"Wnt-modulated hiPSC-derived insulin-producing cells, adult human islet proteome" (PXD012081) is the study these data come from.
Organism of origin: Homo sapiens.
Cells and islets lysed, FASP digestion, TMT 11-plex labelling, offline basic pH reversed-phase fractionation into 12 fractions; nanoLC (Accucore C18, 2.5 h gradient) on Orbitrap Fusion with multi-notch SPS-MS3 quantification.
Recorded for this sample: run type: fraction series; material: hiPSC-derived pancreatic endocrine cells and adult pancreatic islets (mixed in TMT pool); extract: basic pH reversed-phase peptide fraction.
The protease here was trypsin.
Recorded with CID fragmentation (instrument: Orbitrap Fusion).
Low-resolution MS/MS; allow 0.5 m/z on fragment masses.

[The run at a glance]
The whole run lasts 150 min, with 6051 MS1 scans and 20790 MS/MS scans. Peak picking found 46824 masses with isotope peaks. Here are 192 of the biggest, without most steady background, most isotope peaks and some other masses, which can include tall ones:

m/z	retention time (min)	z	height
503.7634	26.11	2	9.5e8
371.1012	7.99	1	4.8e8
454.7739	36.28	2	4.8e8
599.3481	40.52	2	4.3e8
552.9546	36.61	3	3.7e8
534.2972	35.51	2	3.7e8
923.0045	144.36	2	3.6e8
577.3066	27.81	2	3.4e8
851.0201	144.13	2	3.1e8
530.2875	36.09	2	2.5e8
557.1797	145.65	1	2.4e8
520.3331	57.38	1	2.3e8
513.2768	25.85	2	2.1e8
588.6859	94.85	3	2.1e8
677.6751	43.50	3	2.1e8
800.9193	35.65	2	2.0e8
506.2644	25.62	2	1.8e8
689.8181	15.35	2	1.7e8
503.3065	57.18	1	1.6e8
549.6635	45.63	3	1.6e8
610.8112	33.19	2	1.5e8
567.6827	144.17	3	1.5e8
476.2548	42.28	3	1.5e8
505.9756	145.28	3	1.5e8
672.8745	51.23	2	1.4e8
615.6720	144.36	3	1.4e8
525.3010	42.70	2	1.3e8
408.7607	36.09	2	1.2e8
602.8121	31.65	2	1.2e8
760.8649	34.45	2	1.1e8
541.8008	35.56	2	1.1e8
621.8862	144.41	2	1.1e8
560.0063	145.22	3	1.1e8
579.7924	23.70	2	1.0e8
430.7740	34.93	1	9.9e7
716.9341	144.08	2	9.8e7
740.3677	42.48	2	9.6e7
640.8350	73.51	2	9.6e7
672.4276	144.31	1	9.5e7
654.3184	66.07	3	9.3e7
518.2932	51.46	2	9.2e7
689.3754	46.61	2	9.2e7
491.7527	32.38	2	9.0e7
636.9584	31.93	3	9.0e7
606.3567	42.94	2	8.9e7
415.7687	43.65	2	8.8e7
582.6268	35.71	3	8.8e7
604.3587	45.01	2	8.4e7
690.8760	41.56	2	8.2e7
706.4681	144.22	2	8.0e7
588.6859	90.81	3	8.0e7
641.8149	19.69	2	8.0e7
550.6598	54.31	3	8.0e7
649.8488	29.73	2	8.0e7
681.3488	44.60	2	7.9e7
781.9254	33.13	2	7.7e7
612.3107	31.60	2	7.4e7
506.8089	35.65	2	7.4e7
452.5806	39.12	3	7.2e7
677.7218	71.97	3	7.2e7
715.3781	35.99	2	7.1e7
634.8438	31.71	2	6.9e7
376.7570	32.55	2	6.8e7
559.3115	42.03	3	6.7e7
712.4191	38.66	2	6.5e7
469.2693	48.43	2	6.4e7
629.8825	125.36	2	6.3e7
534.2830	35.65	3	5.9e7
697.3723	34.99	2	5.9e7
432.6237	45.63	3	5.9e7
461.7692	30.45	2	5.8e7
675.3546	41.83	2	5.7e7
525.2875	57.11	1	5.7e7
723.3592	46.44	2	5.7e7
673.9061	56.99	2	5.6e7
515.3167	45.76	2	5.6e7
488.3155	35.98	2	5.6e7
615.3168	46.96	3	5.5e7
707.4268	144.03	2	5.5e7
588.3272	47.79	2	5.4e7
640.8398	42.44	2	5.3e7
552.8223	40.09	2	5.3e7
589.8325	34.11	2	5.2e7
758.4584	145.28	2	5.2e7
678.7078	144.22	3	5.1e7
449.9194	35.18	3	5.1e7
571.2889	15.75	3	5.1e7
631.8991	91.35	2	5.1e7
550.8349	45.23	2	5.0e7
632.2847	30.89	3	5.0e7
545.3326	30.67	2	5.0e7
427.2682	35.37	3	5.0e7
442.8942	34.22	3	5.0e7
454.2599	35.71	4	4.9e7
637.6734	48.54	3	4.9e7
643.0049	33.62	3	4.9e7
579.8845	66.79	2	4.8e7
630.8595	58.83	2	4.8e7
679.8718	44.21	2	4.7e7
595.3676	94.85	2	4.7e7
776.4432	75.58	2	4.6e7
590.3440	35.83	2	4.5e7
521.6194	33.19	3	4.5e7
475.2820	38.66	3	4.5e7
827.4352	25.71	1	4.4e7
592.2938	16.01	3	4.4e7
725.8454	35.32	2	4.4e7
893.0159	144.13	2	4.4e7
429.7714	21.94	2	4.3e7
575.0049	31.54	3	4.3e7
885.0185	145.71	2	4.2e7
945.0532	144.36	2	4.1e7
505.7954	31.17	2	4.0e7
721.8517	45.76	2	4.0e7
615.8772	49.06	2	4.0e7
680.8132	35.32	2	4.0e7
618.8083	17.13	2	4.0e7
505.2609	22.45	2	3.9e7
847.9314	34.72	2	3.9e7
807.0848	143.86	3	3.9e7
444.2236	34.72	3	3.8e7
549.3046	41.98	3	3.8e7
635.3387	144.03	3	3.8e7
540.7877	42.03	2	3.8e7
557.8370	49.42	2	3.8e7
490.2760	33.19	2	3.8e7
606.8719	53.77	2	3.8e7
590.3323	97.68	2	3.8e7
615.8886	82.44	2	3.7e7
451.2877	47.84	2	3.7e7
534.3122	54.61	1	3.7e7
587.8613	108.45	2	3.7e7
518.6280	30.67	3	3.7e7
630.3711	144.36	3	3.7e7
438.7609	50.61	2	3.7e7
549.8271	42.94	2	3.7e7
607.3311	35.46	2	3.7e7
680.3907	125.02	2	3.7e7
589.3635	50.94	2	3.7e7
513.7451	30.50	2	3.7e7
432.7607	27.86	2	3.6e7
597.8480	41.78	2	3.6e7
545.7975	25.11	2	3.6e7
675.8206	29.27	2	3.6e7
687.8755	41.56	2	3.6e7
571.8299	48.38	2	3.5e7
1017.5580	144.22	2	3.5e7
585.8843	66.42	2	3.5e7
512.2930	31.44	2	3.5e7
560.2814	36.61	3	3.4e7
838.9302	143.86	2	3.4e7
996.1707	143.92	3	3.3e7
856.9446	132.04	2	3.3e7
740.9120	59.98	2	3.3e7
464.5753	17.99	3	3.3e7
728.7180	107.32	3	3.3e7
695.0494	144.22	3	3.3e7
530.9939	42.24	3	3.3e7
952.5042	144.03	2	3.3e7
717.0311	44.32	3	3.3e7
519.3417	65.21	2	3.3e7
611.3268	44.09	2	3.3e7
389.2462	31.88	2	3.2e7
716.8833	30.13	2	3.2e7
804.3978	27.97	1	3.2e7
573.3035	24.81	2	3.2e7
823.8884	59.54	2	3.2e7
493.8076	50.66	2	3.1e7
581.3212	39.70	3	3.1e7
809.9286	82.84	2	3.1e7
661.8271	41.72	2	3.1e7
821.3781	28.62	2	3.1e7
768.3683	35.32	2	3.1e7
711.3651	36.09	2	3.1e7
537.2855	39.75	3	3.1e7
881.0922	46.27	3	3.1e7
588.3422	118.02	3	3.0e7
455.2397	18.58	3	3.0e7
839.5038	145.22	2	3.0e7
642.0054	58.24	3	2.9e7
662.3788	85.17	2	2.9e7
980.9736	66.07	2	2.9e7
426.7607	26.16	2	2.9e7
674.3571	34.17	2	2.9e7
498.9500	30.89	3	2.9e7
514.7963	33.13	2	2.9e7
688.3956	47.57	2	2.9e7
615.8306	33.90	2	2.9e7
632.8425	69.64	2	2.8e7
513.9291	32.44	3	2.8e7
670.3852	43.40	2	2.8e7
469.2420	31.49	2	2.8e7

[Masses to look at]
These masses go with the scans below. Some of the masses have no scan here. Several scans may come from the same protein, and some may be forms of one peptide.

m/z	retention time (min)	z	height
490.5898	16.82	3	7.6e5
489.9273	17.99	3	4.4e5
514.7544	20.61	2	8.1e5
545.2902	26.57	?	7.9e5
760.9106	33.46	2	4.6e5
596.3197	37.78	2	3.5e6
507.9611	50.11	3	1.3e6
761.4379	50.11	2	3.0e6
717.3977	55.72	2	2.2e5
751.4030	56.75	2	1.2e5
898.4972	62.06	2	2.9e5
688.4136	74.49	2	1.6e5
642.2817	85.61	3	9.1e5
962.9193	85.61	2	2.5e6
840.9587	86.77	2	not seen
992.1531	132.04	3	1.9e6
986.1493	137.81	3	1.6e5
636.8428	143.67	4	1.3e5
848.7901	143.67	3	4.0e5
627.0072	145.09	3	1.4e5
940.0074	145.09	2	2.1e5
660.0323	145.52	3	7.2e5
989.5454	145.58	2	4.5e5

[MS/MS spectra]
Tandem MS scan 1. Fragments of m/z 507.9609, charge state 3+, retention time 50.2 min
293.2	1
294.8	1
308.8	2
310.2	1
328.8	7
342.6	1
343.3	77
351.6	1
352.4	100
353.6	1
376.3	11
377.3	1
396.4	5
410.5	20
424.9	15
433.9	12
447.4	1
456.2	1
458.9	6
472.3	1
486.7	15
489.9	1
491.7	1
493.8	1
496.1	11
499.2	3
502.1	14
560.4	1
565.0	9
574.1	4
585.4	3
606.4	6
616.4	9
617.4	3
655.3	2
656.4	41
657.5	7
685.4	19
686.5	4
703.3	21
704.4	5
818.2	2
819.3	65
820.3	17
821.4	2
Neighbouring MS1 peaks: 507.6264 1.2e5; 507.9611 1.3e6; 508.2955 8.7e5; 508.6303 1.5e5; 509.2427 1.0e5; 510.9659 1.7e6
Peaks accounted for: {"376.3": "y1", "606.4": "y3", "703.3": "y4", "352.4": "y4++", "433.9": "y5++", "585.4": "b4", "656.4": "b5", "328.8": "b5++", "819.3": "b6", "410.5": "b6++", "458.9": "b7++", "685.4": "y4-H2O", "424.9": "y5-H2O++", "565.0": "b9-H2O++", "502.1": "precursor-H2O+++", "377.3": "y1 M+1", "657.5": "b5 M+1", "686.5": "y4-H2O M+1", "704.4": "y4 M+1", "820.3": "b6 M+1"}
Sequence: [+229.1629]-VQAGAYPTEK[+229.1629]
Certainty: near certain
From: Neuroguidin (NGDN, Q8NEJ9)

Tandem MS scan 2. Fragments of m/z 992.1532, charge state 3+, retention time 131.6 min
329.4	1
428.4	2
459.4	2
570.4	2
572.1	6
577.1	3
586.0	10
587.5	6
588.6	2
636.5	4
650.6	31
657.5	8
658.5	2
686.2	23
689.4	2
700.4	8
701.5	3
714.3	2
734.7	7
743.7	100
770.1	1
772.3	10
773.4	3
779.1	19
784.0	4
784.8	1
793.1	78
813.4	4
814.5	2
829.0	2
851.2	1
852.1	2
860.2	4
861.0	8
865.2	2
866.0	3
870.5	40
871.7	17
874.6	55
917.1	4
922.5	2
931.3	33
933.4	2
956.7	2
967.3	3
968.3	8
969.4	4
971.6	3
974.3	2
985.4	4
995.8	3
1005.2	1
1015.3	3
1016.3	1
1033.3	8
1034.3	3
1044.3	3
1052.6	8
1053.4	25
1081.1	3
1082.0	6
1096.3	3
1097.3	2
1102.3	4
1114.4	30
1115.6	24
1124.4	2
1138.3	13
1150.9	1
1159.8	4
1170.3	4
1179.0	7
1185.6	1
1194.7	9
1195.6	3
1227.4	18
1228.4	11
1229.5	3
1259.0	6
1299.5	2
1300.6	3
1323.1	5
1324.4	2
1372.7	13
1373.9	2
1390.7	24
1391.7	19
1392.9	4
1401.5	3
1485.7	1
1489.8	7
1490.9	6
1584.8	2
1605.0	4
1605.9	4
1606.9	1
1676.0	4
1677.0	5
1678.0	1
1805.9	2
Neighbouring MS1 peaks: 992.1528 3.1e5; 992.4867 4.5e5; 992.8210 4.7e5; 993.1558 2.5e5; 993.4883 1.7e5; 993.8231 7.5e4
Peaks accounted for: {"587.5": "y5", "700.4": "y6", "813.4": "y7", "870.5": "y8", "985.4": "y9", "1114.4": "y10", "1227.4": "y11", "1390.7": "y12", "1489.8": "y13", "1605.0": "y14", "1676.0": "y15", "971.6": "y17++", "1102.3": "y19++", "1159.8": "y20++", "657.5": "b4", "772.3": "b5", "1033.3": "b7", "586.0": "b8++", "650.6": "b9++", "686.2": "b10++", "743.7": "b11++", "793.1": "b12++", "874.6": "b13++", "931.3": "b14++", "1053.4": "b16++", "1138.3": "b18++", "1194.7": "b19++", "784.0": "b12-H2O++", "588.6": "y5 M+1", "658.5": "b4 M+1", "701.5": "y6 M+1", "773.4": "b5 M+1", "814.5": "y7 M+1", "1034.3": "b7 M+1", "1115.6": "y10 M+1", "1228.4": "y11 M+1", "1391.7": "y12 M+1", "1490.9": "y13 M+1", "1605.9": "y14 M+1", "1677.0": "y15 M+1"}
Sequence: [+229.1629]-VVNDDC[+57.0215]THEADVYIEN[+0.9840]GIIQQVGR
Certainty: very likely
From: Dihydropyrimidinase-related protein 5 (DPYSL5, Q9BPU6)

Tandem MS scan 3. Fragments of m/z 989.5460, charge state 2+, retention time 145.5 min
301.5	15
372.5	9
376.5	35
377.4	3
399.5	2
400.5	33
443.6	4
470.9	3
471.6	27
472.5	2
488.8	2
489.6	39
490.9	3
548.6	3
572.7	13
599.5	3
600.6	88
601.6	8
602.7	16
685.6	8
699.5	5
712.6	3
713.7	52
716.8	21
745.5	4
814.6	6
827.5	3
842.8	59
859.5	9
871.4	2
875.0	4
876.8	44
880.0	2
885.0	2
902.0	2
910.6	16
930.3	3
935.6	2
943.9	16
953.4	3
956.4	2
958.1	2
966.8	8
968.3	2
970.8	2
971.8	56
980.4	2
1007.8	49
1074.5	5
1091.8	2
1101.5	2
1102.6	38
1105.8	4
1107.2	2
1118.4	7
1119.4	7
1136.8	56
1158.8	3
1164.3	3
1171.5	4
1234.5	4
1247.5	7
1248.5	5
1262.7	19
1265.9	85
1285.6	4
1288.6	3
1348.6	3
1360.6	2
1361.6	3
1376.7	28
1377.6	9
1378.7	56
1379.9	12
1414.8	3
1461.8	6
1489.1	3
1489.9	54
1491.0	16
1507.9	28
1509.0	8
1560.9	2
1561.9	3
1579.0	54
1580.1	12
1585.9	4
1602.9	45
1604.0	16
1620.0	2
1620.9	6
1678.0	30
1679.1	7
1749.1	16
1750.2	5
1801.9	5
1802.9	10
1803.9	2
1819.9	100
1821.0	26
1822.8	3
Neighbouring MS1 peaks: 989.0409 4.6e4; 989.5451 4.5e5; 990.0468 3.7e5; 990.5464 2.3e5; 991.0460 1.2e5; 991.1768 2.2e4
Peaks accounted for: {"376.5": "y1", "489.6": "y2", "602.7": "y3", "716.8": "y4", "876.8": "y5", "1007.8": "y6", "1136.8": "y7", "1265.9": "y8", "1378.7": "y9", "1507.9": "y10", "1579.0": "y11", "1678.0": "y12", "301.5": "b1", "400.5": "b2", "471.6": "b3", "600.6": "b4", "713.7": "b5", "842.8": "b6", "971.8": "b7", "1102.6": "b8", "1262.7": "b9", "1376.7": "b10", "1489.9": "b11", "1602.9": "b12", "1560.9": "y11-H2O", "1561.9": "y11-NH3", "1585.9": "b12-NH3", "372.5": "a2", "443.6": "a3", "572.7": "a4", "685.6": "a5", "377.4": "y1 M+1", "601.6": "b4 M+1", "1377.6": "b10 M+1", "1491.0": "b11 M+1", "1509.0": "y10 M+1", "1580.1": "y11 M+1", "1604.0": "b12 M+1", "1679.1": "y12 M+1"}
Sequence: [+229.1629]-AVAEIEEMC[+57.0215]NILK[+229.1629]
Certainty: near certain
From: Glycine amidinotransferase, mitochondrial (GATM, P50440)

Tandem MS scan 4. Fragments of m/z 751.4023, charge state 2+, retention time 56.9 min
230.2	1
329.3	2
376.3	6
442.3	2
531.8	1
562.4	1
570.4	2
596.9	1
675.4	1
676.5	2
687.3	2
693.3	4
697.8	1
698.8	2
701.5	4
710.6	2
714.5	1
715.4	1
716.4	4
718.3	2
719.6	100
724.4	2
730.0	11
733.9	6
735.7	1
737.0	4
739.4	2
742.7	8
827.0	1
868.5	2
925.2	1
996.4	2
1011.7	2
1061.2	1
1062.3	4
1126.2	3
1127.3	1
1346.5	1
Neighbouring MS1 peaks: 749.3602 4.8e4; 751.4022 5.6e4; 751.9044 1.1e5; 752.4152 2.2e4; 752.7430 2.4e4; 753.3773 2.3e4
Peaks accounted for: {"376.3": "y1", "1126.2": "b8", "1127.3": "b8 M+1"}
Sequence: [+229.1629]-M[+15.9949]EASYLADK[+229.1629]
Certainty: very likely
From: GRIP and coiled-coil domain-containing protein 1 (GCC1, Q96CN9)

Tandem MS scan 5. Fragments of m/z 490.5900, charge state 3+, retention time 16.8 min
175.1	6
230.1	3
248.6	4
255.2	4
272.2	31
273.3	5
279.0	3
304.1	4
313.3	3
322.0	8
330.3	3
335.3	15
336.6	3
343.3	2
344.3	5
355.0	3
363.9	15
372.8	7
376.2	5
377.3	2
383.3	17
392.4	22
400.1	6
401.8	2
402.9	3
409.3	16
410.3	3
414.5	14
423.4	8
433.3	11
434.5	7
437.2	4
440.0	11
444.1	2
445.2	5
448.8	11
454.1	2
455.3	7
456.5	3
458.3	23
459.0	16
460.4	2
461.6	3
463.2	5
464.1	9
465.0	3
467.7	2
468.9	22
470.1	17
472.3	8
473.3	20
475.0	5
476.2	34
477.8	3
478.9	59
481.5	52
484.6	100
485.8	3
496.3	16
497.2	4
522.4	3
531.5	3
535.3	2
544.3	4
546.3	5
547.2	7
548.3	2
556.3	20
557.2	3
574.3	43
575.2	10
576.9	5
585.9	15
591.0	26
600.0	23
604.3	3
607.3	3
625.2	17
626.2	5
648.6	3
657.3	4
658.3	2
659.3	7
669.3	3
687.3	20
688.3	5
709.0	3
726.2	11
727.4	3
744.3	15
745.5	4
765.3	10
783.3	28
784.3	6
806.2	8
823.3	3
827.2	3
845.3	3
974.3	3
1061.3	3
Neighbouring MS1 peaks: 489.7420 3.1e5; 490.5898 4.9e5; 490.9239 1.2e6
Peaks accounted for: {"175.1": "y1", "272.2": "y2", "409.3": "y3", "496.3": "y4", "625.2": "y5", "726.2": "y6", "783.3": "y7", "392.4": "y7++", "448.8": "y8++", "473.3": "b3", "574.3": "b4", "687.3": "b5", "744.3": "b6", "423.4": "b7++", "600.0": "b10++", "765.3": "y7-H2O", "383.3": "y7-H2O++", "556.3": "b4-H2O", "669.3": "b5-H2O", "478.9": "b8-H2O++", "591.0": "b10-H2O++", "445.2": "a3", "363.9": "y6++ or b6-H2O++", "484.6": "precursor-H2O+++", "410.3": "y3 M+1", "497.2": "y4 M+1", "557.2": "b4-H2O M+1", "575.2": "b4 M+1", "626.2": "y5 M+1", "688.3": "b5 M+1", "727.4": "y6 M+1", "784.3": "y7 M+1"}
Sequence: [+229.1629]-DGATLGTESHPR
Certainty: near certain
From: Protein sidekick-2 (SDK2, Q58EX2)

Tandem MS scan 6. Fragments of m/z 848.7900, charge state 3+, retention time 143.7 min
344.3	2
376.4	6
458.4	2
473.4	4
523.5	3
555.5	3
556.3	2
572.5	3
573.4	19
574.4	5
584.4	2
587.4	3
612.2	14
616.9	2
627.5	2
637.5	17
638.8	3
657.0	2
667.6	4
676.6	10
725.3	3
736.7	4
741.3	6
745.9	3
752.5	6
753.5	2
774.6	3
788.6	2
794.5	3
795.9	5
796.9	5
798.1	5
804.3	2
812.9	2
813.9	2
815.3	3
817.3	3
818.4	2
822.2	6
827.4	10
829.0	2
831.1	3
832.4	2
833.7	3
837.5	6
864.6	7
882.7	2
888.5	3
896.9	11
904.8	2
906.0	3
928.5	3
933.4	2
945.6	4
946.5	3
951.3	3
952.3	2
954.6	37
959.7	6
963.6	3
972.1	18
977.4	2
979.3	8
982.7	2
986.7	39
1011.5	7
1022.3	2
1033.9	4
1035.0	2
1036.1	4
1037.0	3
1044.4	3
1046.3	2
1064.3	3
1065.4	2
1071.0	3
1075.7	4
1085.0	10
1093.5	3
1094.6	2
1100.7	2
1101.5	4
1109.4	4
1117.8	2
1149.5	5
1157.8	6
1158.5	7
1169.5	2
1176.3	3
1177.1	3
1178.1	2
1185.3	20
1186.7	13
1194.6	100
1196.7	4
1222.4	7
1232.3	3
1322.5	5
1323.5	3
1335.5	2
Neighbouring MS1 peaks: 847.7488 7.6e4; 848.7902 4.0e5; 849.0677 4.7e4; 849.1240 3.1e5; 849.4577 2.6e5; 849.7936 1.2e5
Peaks accounted for: {"376.4": "y1", "523.5": "y2", "637.5": "y3", "752.5": "y4", "612.2": "y6++", "676.6": "y7++", "986.7": "y12++", "344.3": "b1", "458.4": "b2", "573.4": "b3", "864.6": "b5", "954.6": "b12++", "1085.0": "b14++", "896.9": "b11++ or y11-NH3++", "574.4": "b3 M+1", "753.5": "y4 M+1"}
Sequence: [+229.1629]-NNDYQSIEELK[+229.1629]DNFK[+229.1629]
Certainty: near certain
From: Bromodomain-containing protein 7 (BRD7, Q9NPI1)

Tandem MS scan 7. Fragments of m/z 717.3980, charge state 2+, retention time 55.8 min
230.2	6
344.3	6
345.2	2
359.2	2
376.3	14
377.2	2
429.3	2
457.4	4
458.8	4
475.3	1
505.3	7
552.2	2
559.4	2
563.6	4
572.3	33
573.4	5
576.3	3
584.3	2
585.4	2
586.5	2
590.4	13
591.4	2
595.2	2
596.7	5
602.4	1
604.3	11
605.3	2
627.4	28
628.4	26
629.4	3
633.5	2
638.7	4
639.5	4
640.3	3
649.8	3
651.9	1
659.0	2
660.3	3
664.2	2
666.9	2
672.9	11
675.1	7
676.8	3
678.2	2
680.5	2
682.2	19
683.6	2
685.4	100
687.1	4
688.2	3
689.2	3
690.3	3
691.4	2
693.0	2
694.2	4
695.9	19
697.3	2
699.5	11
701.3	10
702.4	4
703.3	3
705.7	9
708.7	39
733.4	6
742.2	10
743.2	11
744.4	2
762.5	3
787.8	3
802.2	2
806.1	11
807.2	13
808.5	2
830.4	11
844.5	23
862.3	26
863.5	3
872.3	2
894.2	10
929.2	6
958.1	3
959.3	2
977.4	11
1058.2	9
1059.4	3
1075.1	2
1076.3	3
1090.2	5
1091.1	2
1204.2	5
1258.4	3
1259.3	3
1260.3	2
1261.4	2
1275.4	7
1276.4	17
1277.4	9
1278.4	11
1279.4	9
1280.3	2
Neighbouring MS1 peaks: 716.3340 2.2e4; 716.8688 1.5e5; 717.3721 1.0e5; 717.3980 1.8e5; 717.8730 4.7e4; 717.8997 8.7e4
Peaks accounted for: {"376.3": "y1", "505.3": "y2", "604.3": "y3", "733.4": "y4", "977.4": "y6", "344.3": "b1", "457.4": "b2", "572.3": "b3", "701.3": "b4", "830.4": "b5", "844.5": "y5-H2O", "429.3": "a2", "708.7": "precursor-H2O++", "377.2": "y1 M+1", "573.4": "b3 M+1", "605.3": "y3 M+1", "702.4": "b4 M+1"}
Sequence: [+229.1629]-NLDEEVEK[+229.1629]
Certainty: near certain
From: Centrosomal protein of 83 kDa (CEP83, Q9Y592)

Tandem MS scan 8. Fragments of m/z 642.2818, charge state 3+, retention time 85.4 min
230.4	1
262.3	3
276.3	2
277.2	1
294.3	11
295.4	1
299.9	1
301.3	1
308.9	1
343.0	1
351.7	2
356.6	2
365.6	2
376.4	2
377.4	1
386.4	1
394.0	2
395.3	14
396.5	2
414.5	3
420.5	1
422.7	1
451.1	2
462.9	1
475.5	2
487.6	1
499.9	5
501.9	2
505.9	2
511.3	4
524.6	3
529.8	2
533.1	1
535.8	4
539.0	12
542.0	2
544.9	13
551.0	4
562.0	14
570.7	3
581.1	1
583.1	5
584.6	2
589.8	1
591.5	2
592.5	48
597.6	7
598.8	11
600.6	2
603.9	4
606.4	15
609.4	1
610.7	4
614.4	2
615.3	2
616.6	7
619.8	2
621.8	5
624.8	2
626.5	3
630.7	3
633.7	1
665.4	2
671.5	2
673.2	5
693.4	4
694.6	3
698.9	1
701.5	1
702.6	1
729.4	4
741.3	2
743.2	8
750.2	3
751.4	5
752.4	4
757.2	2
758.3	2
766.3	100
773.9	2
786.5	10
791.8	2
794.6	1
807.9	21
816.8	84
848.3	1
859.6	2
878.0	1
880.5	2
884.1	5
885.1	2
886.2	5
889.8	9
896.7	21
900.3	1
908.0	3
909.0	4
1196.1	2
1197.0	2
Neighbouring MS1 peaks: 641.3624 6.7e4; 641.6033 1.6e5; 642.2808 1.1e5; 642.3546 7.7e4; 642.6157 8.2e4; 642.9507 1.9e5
Peaks accounted for: {"294.3": "y2", "395.3": "y3", "598.8": "y10++", "616.6": "b4", "786.5": "b6", "524.6": "b9++", "592.5": "b10++", "673.2": "b11++", "766.3": "b12++", "816.8": "b13++", "896.7": "b14++", "396.5": "y3 M+1"}
Sequence: [+229.1629]-NANSLGGGFHC[+57.0215]WTC[+57.0215]D
Certainty: near certain
From: Glycine amidinotransferase, mitochondrial (GATM, P50440)

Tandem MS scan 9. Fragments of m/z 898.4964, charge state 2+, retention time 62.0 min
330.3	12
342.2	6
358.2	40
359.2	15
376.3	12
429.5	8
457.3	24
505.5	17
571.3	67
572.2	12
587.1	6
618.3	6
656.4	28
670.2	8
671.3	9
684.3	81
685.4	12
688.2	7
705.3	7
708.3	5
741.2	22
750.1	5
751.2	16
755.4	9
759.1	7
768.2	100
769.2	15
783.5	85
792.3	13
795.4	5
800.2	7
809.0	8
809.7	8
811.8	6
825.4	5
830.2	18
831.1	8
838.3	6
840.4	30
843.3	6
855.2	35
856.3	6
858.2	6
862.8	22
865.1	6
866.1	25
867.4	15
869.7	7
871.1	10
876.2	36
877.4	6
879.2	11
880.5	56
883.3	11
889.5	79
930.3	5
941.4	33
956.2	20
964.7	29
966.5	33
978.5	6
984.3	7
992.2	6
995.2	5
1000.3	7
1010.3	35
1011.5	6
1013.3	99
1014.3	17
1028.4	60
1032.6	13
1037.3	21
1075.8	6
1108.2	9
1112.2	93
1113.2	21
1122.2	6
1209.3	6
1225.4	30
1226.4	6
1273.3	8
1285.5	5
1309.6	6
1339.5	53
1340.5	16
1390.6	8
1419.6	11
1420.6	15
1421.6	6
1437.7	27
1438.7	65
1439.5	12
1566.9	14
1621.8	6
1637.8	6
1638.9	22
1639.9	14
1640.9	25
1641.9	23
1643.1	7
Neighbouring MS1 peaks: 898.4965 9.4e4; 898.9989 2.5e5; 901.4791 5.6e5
Peaks accounted for: {"671.3": "y6", "768.2": "y7", "855.2": "y8", "956.2": "y9", "1013.3": "y10", "1112.2": "y11", "1225.4": "y12", "1339.5": "y13", "670.2": "y13++", "1438.7": "y14", "358.2": "b1", "457.3": "b2", "571.3": "b3", "684.3": "b4", "783.5": "b5", "840.4": "b6", "941.4": "b7", "1028.4": "b8", "1309.6": "b11", "1437.7": "b12", "1621.8": "b14", "751.2": "y7-NH3", "838.3": "y8-NH3", "1419.6": "b12-H2O", "330.3": "a1", "656.4": "a4", "755.4": "a5", "1420.6": "b12-NH3 or y14-H2O", "889.5": "precursor-H2O++", "572.2": "b3 M+1", "685.4": "b4 M+1", "769.2": "y7 M+1", "856.3": "y8 M+1", "1014.3": "y10 M+1", "1113.2": "y11 M+1", "1226.4": "y12 M+1", "1340.5": "y13 M+1", "1439.5": "y14 M+1"}
Sequence: [+229.1629]-QVNIVGTSPPSQPSR
Certainty: near certain
From: Protein sidekick-2 (SDK2, Q58EX2)

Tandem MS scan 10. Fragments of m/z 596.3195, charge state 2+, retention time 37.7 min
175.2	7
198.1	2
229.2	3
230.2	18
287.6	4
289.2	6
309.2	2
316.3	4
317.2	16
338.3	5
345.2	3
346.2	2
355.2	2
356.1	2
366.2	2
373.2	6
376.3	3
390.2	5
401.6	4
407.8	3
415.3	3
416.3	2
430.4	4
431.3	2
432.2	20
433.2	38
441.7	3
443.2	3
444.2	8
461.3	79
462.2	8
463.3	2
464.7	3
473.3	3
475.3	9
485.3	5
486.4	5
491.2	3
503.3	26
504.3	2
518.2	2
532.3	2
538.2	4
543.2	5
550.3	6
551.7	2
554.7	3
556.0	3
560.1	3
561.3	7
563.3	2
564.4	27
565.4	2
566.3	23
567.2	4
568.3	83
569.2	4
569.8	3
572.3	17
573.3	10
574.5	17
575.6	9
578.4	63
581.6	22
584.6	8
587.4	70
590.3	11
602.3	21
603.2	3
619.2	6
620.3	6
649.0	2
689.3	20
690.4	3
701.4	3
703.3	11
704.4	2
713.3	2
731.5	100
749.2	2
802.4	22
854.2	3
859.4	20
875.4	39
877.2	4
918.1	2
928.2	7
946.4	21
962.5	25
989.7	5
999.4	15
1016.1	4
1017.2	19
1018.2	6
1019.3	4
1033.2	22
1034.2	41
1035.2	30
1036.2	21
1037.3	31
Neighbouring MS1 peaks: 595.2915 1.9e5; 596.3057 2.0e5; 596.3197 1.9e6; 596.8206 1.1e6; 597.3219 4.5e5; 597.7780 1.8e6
Peaks accounted for: {"175.2": "y1", "390.2": "y4", "461.3": "y5", "590.3": "y6", "689.3": "y7", "875.4": "y8", "317.2": "b1", "503.3": "b2", "602.3": "b3", "802.4": "b5", "859.4": "b6", "946.4": "b7", "373.2": "y4-NH3", "443.2": "y5-H2O", "444.2": "y5-NH3", "572.3": "y6-H2O", "485.3": "b2-H2O", "713.3": "b4-H2O", "999.4": "b8-H2O", "289.2": "a1", "475.3": "a2", "587.4": "precursor-H2O++", "462.2": "y5 M+1", "504.3": "b2 M+1", "603.2": "b3 M+1", "690.4": "y7 M+1"}
Sequence: [+229.1629]-SWVEAGSAR
Certainty: near certain
From: Transmembrane protein 41B (TMEM41B, Q5BJD5)

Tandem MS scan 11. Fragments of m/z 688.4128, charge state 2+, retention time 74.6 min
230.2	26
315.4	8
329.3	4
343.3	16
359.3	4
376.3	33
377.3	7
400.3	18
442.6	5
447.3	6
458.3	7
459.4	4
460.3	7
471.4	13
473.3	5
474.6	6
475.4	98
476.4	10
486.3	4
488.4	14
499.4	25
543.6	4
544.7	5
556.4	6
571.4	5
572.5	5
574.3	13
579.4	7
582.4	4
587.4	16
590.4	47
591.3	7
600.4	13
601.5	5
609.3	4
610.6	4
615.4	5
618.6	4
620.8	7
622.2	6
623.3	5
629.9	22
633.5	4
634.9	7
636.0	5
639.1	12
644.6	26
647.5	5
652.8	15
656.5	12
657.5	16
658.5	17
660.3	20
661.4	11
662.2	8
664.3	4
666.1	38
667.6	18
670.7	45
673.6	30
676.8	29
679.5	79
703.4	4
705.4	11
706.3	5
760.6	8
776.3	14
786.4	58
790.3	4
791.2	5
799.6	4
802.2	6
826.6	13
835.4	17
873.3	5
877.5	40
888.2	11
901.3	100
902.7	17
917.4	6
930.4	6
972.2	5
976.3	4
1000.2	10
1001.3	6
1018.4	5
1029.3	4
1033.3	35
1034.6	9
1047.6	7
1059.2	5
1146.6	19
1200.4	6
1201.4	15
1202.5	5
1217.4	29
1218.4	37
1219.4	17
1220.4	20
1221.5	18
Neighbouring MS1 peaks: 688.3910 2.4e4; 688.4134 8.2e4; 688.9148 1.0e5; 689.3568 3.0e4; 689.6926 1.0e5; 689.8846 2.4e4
Peaks accounted for: no assignments
Sequence: no confident match

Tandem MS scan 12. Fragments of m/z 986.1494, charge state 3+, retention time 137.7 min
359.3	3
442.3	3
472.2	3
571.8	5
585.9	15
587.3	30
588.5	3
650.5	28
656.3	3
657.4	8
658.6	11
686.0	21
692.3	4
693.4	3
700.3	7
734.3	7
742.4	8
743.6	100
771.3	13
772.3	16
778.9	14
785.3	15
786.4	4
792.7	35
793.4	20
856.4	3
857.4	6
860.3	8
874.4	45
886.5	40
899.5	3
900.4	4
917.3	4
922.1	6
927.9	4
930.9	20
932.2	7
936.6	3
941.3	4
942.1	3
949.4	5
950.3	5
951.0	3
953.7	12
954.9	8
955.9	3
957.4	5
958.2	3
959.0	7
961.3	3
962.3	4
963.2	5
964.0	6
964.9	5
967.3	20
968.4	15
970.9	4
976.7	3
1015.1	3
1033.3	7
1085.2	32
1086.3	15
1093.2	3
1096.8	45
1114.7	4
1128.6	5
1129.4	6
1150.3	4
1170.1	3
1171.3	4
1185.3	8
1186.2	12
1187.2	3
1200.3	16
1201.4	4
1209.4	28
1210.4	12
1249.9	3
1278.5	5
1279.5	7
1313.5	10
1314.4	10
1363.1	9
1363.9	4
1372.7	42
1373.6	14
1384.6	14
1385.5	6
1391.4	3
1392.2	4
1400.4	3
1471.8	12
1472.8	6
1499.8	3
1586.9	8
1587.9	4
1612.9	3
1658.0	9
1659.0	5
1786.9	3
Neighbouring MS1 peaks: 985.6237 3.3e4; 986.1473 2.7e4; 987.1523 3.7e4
Against scan 2, the neutral mass is about 18.01 Da lighter. The peaks in common include scan 2's b9++, b10++, b11++, b12++, b13++, b14++, y5 and y6. Moved by the same mass: scan 2's y9 to 967.3, y10 to 1096.8, y11 to 1209.4, y12 to 1372.7, y13 to 1471.8.
Peaks accounted for: {"587.3": "y5", "700.3": "y6", "967.3": "y9", "1096.8": "y10", "1209.4": "y11", "1372.7": "y12", "1471.8": "y13", "1586.9": "y14", "1658.0": "y15", "1786.9": "y16", "1093.2": "y19++", "657.4": "b4", "772.3": "b5", "585.9": "b8++", "650.5": "b9++", "686.0": "b10++", "743.6": "b11++", "792.7": "b12++", "874.4": "b13++", "930.9": "b14++", "1313.5": "b21++", "1363.1": "b22++", "953.7": "y17-H2O++", "785.3": "y14-NH3++ or y14-H2O++", "968.4": "y9 M+1", "1210.4": "y11 M+1", "1373.6": "y12 M+1", "1472.8": "y13 M+1", "1587.9": "y14 M+1", "1659.0": "y15 M+1"}
Sequence: [+229.1629]-VVNDDC[+57.0215]THEADVYIEN[-17.0265]GIIQQVGR
Certainty: likely
From: Dihydropyrimidinase-related protein 5 (DPYSL5, Q9BPU6), if the peptide is right

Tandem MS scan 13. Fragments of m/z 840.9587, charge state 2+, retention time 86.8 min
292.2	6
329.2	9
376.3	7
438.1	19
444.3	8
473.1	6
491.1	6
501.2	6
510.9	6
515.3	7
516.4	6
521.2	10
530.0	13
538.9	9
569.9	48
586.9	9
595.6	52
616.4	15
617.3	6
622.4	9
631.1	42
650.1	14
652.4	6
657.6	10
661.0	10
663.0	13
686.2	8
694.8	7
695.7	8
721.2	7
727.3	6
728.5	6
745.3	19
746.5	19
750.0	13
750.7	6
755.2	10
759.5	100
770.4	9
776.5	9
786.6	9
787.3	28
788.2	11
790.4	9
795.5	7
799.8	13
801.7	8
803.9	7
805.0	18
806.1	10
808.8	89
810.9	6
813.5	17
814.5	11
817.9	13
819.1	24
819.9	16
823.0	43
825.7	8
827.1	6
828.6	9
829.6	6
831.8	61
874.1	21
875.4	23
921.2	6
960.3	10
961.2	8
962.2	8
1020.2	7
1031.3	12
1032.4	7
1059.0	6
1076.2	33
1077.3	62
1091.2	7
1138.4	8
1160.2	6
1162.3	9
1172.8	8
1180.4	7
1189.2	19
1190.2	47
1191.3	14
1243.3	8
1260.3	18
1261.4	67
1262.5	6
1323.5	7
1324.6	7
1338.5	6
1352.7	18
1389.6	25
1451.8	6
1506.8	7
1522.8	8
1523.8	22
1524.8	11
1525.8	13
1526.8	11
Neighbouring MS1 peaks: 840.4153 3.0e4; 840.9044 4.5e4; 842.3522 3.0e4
Peaks accounted for: {"960.3": "y10", "521.2": "b3", "650.1": "b4", "721.2": "b5", "1506.8": "b14", "501.2": "y5-H2O", "790.4": "b6-H2O", "1389.6": "b13-H2O", "622.4": "a4", "831.8": "precursor-H2O++", "961.2": "y10 M+1"}
Sequence: [+229.1629]-GAYEASLVAASTGVR
Certainty: very likely
From: Intraflagellar transport protein 172 homolog (IFT172, Q9UG01)

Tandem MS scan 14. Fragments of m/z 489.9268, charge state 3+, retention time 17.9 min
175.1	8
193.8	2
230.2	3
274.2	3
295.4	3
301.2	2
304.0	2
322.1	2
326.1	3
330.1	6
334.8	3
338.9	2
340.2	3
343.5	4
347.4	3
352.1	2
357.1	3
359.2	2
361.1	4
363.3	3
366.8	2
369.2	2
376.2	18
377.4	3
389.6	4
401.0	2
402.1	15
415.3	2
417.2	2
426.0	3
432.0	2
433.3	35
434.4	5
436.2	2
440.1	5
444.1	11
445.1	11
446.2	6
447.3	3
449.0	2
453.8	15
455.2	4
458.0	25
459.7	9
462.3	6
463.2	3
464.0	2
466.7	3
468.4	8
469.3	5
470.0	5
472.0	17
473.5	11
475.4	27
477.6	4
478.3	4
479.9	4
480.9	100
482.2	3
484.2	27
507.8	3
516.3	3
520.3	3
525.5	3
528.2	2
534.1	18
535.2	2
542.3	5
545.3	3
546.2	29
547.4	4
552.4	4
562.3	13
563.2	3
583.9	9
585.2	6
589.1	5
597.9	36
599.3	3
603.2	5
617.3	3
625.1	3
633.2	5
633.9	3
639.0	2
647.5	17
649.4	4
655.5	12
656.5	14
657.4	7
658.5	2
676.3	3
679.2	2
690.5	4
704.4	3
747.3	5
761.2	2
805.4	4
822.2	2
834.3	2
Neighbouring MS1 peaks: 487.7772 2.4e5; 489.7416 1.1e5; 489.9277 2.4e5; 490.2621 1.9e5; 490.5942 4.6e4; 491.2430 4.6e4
Peaks accounted for: {"175.1": "y1", "274.2": "y2", "402.1": "y3", "562.3": "y4", "747.3": "y6", "453.8": "b6++", "534.1": "b7++", "597.9": "b8++", "647.5": "b9++", "484.2": "precursor-H2O+++", "563.2": "y4 M+1"}
Sequence: [+229.1629]-RFTSGQC[+57.0215]QVR
Certainty: near certain
From: 1-acyl-sn-glycerol-3-phosphate acyltransferase alpha (AGPAT1, Q99943)

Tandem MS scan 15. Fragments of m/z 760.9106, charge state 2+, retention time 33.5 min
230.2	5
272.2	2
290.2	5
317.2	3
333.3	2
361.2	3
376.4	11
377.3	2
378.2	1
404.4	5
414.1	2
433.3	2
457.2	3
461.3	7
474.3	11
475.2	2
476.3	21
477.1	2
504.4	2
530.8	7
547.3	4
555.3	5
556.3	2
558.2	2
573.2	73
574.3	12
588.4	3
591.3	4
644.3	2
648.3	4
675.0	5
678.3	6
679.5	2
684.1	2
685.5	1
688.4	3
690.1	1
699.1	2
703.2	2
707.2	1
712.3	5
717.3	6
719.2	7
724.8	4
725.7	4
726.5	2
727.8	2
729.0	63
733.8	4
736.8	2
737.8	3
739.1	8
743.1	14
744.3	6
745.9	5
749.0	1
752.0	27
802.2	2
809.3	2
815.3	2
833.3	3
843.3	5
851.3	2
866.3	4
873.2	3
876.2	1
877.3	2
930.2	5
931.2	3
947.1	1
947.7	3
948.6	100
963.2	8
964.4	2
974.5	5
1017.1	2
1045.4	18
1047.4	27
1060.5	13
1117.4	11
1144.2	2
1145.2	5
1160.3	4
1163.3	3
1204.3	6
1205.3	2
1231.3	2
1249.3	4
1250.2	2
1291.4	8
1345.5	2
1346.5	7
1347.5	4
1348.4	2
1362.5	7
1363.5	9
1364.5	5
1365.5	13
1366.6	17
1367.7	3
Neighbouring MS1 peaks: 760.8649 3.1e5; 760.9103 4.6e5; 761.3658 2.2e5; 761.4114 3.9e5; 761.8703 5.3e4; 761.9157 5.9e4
Peaks accounted for: {"376.4": "y1", "591.3": "y3", "678.3": "y4", "866.3": "y6", "1060.5": "y8", "530.8": "y8++", "1117.4": "y9", "317.2": "b1", "461.3": "b3", "712.3": "b6", "843.3": "b7", "573.2": "y3-H2O", "752.0": "precursor-H2O++", "377.3": "y1 M+1", "574.3": "y3-H2O M+1", "679.5": "y4 M+1"}
Sequence: [+229.1629]-SSGPPGMSSQK[+229.1629]
Certainty: near certain
From: Transcription factor 20 (TCF20, Q9UGU0)

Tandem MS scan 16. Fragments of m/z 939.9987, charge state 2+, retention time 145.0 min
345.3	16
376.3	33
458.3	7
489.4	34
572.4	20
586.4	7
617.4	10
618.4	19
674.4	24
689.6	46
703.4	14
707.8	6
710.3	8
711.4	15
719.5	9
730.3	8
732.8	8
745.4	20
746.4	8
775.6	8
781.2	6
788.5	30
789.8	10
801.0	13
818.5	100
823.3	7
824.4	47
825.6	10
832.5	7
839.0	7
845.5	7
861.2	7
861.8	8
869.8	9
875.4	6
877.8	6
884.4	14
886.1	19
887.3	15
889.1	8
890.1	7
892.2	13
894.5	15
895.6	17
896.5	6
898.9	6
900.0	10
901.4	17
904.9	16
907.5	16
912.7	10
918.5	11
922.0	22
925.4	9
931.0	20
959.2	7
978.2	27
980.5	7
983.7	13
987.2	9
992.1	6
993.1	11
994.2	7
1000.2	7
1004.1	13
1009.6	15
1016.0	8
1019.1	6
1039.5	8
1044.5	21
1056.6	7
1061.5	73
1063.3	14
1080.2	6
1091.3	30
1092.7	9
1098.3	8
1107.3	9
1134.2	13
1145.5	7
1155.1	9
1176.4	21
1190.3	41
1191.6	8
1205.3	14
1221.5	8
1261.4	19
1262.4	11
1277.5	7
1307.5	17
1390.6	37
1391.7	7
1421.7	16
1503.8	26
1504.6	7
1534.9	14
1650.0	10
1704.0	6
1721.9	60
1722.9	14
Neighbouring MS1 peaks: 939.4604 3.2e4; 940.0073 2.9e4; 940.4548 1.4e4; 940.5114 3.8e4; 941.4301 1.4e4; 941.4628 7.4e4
Peaks accounted for: {"376.3": "y1", "489.4": "y2", "618.4": "y3", "689.6": "y4", "788.5": "y5", "901.4": "y6", "1061.5": "y7", "1176.4": "y8", "1307.5": "y9", "1421.7": "y10", "711.4": "y10++", "1534.9": "y11", "345.3": "b1", "458.3": "b2", "572.4": "b3", "703.4": "b4", "818.5": "b5", "978.2": "b6", "1091.3": "b7", "1190.3": "b8", "1261.4": "b9", "1390.6": "b10", "1503.8": "b11", "1044.5": "y7-NH3", "931.0": "precursor-H2O++", "1262.4": "b9 M+1", "1391.7": "b10 M+1", "1504.6": "b11 M+1"}
Sequence: [+229.1629]-DLNMDC[+57.0215]IVAEIK[+229.1629]
Certainty: very likely

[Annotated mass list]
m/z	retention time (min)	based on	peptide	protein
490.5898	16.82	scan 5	[+229.1629]-DGATLGTESHPR	SDK2
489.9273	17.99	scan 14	[+229.1629]-RFTSGQC[+57.0215]QVR	AGPAT1
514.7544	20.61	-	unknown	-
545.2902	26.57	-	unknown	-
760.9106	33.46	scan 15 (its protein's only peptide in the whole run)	[+229.1629]-SSGPPGMSSQK[+229.1629]	TCF20 (rests on one peptide)
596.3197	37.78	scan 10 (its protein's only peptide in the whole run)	[+229.1629]-SWVEAGSAR	TMEM41B (rests on one peptide)
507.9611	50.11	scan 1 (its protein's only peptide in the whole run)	[+229.1629]-VQAGAYPTEK[+229.1629]	NGDN (rests on one peptide)
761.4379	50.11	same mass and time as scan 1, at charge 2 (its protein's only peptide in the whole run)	[+229.1629]-VQAGAYPTEK[+229.1629]	NGDN (rests on one peptide)
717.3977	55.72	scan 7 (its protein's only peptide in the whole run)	[+229.1629]-NLDEEVEK[+229.1629]	CEP83 (rests on one peptide)
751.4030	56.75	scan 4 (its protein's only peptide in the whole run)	[+229.1629]-M[+15.9949]EASYLADK[+229.1629]	GCC1 (rests on one peptide)
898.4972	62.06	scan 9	[+229.1629]-QVNIVGTSPPSQPSR	SDK2
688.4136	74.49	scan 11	unknown	-
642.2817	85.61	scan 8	[+229.1629]-NANSLGGGFHC[+57.0215]WTC[+57.0215]D	GATM
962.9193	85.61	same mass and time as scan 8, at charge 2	[+229.1629]-NANSLGGGFHC[+57.0215]WTC[+57.0215]D	GATM
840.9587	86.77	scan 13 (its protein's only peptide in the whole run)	[+229.1629]-GAYEASLVAASTGVR	IFT172 (rests on one peptide)
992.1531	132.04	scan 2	[+229.1629]-VVNDDC[+57.0215]THEADVYIEN[+0.9840]GIIQQVGR	DPYSL5
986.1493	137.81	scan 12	[+229.1629]-VVNDDC[+57.0215]THEADVYIEN[-17.0265]GIIQQVGR (uncertain)	DPYSL5, if the peptide is right
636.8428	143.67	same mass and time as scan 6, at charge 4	[+229.1629]-NNDYQSIEELK[+229.1629]DNFK[+229.1629]	BRD7
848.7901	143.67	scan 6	[+229.1629]-NNDYQSIEELK[+229.1629]DNFK[+229.1629]	BRD7
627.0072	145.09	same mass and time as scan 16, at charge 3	[+229.1629]-DLNMDC[+57.0215]IVAEIK[+229.1629]	-
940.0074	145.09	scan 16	[+229.1629]-DLNMDC[+57.0215]IVAEIK[+229.1629]	-
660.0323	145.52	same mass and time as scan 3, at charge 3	[+229.1629]-AVAEIEEMC[+57.0215]NILK[+229.1629]	GATM
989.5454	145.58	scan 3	[+229.1629]-AVAEIEEMC[+57.0215]NILK[+229.1629]	GATM

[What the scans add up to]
- Scans 3 and 8: 2 peptides of Glycine amidinotransferase, mitochondrial (GATM, P50440). These scans cover residues 123-135 and 397-411 of its 423 residues.
- Scans 5 and 9: 2 peptides of Protein sidekick-2 (SDK2, Q58EX2). These scans cover residues 534-545 and 1073-1087 of its 2172 residues.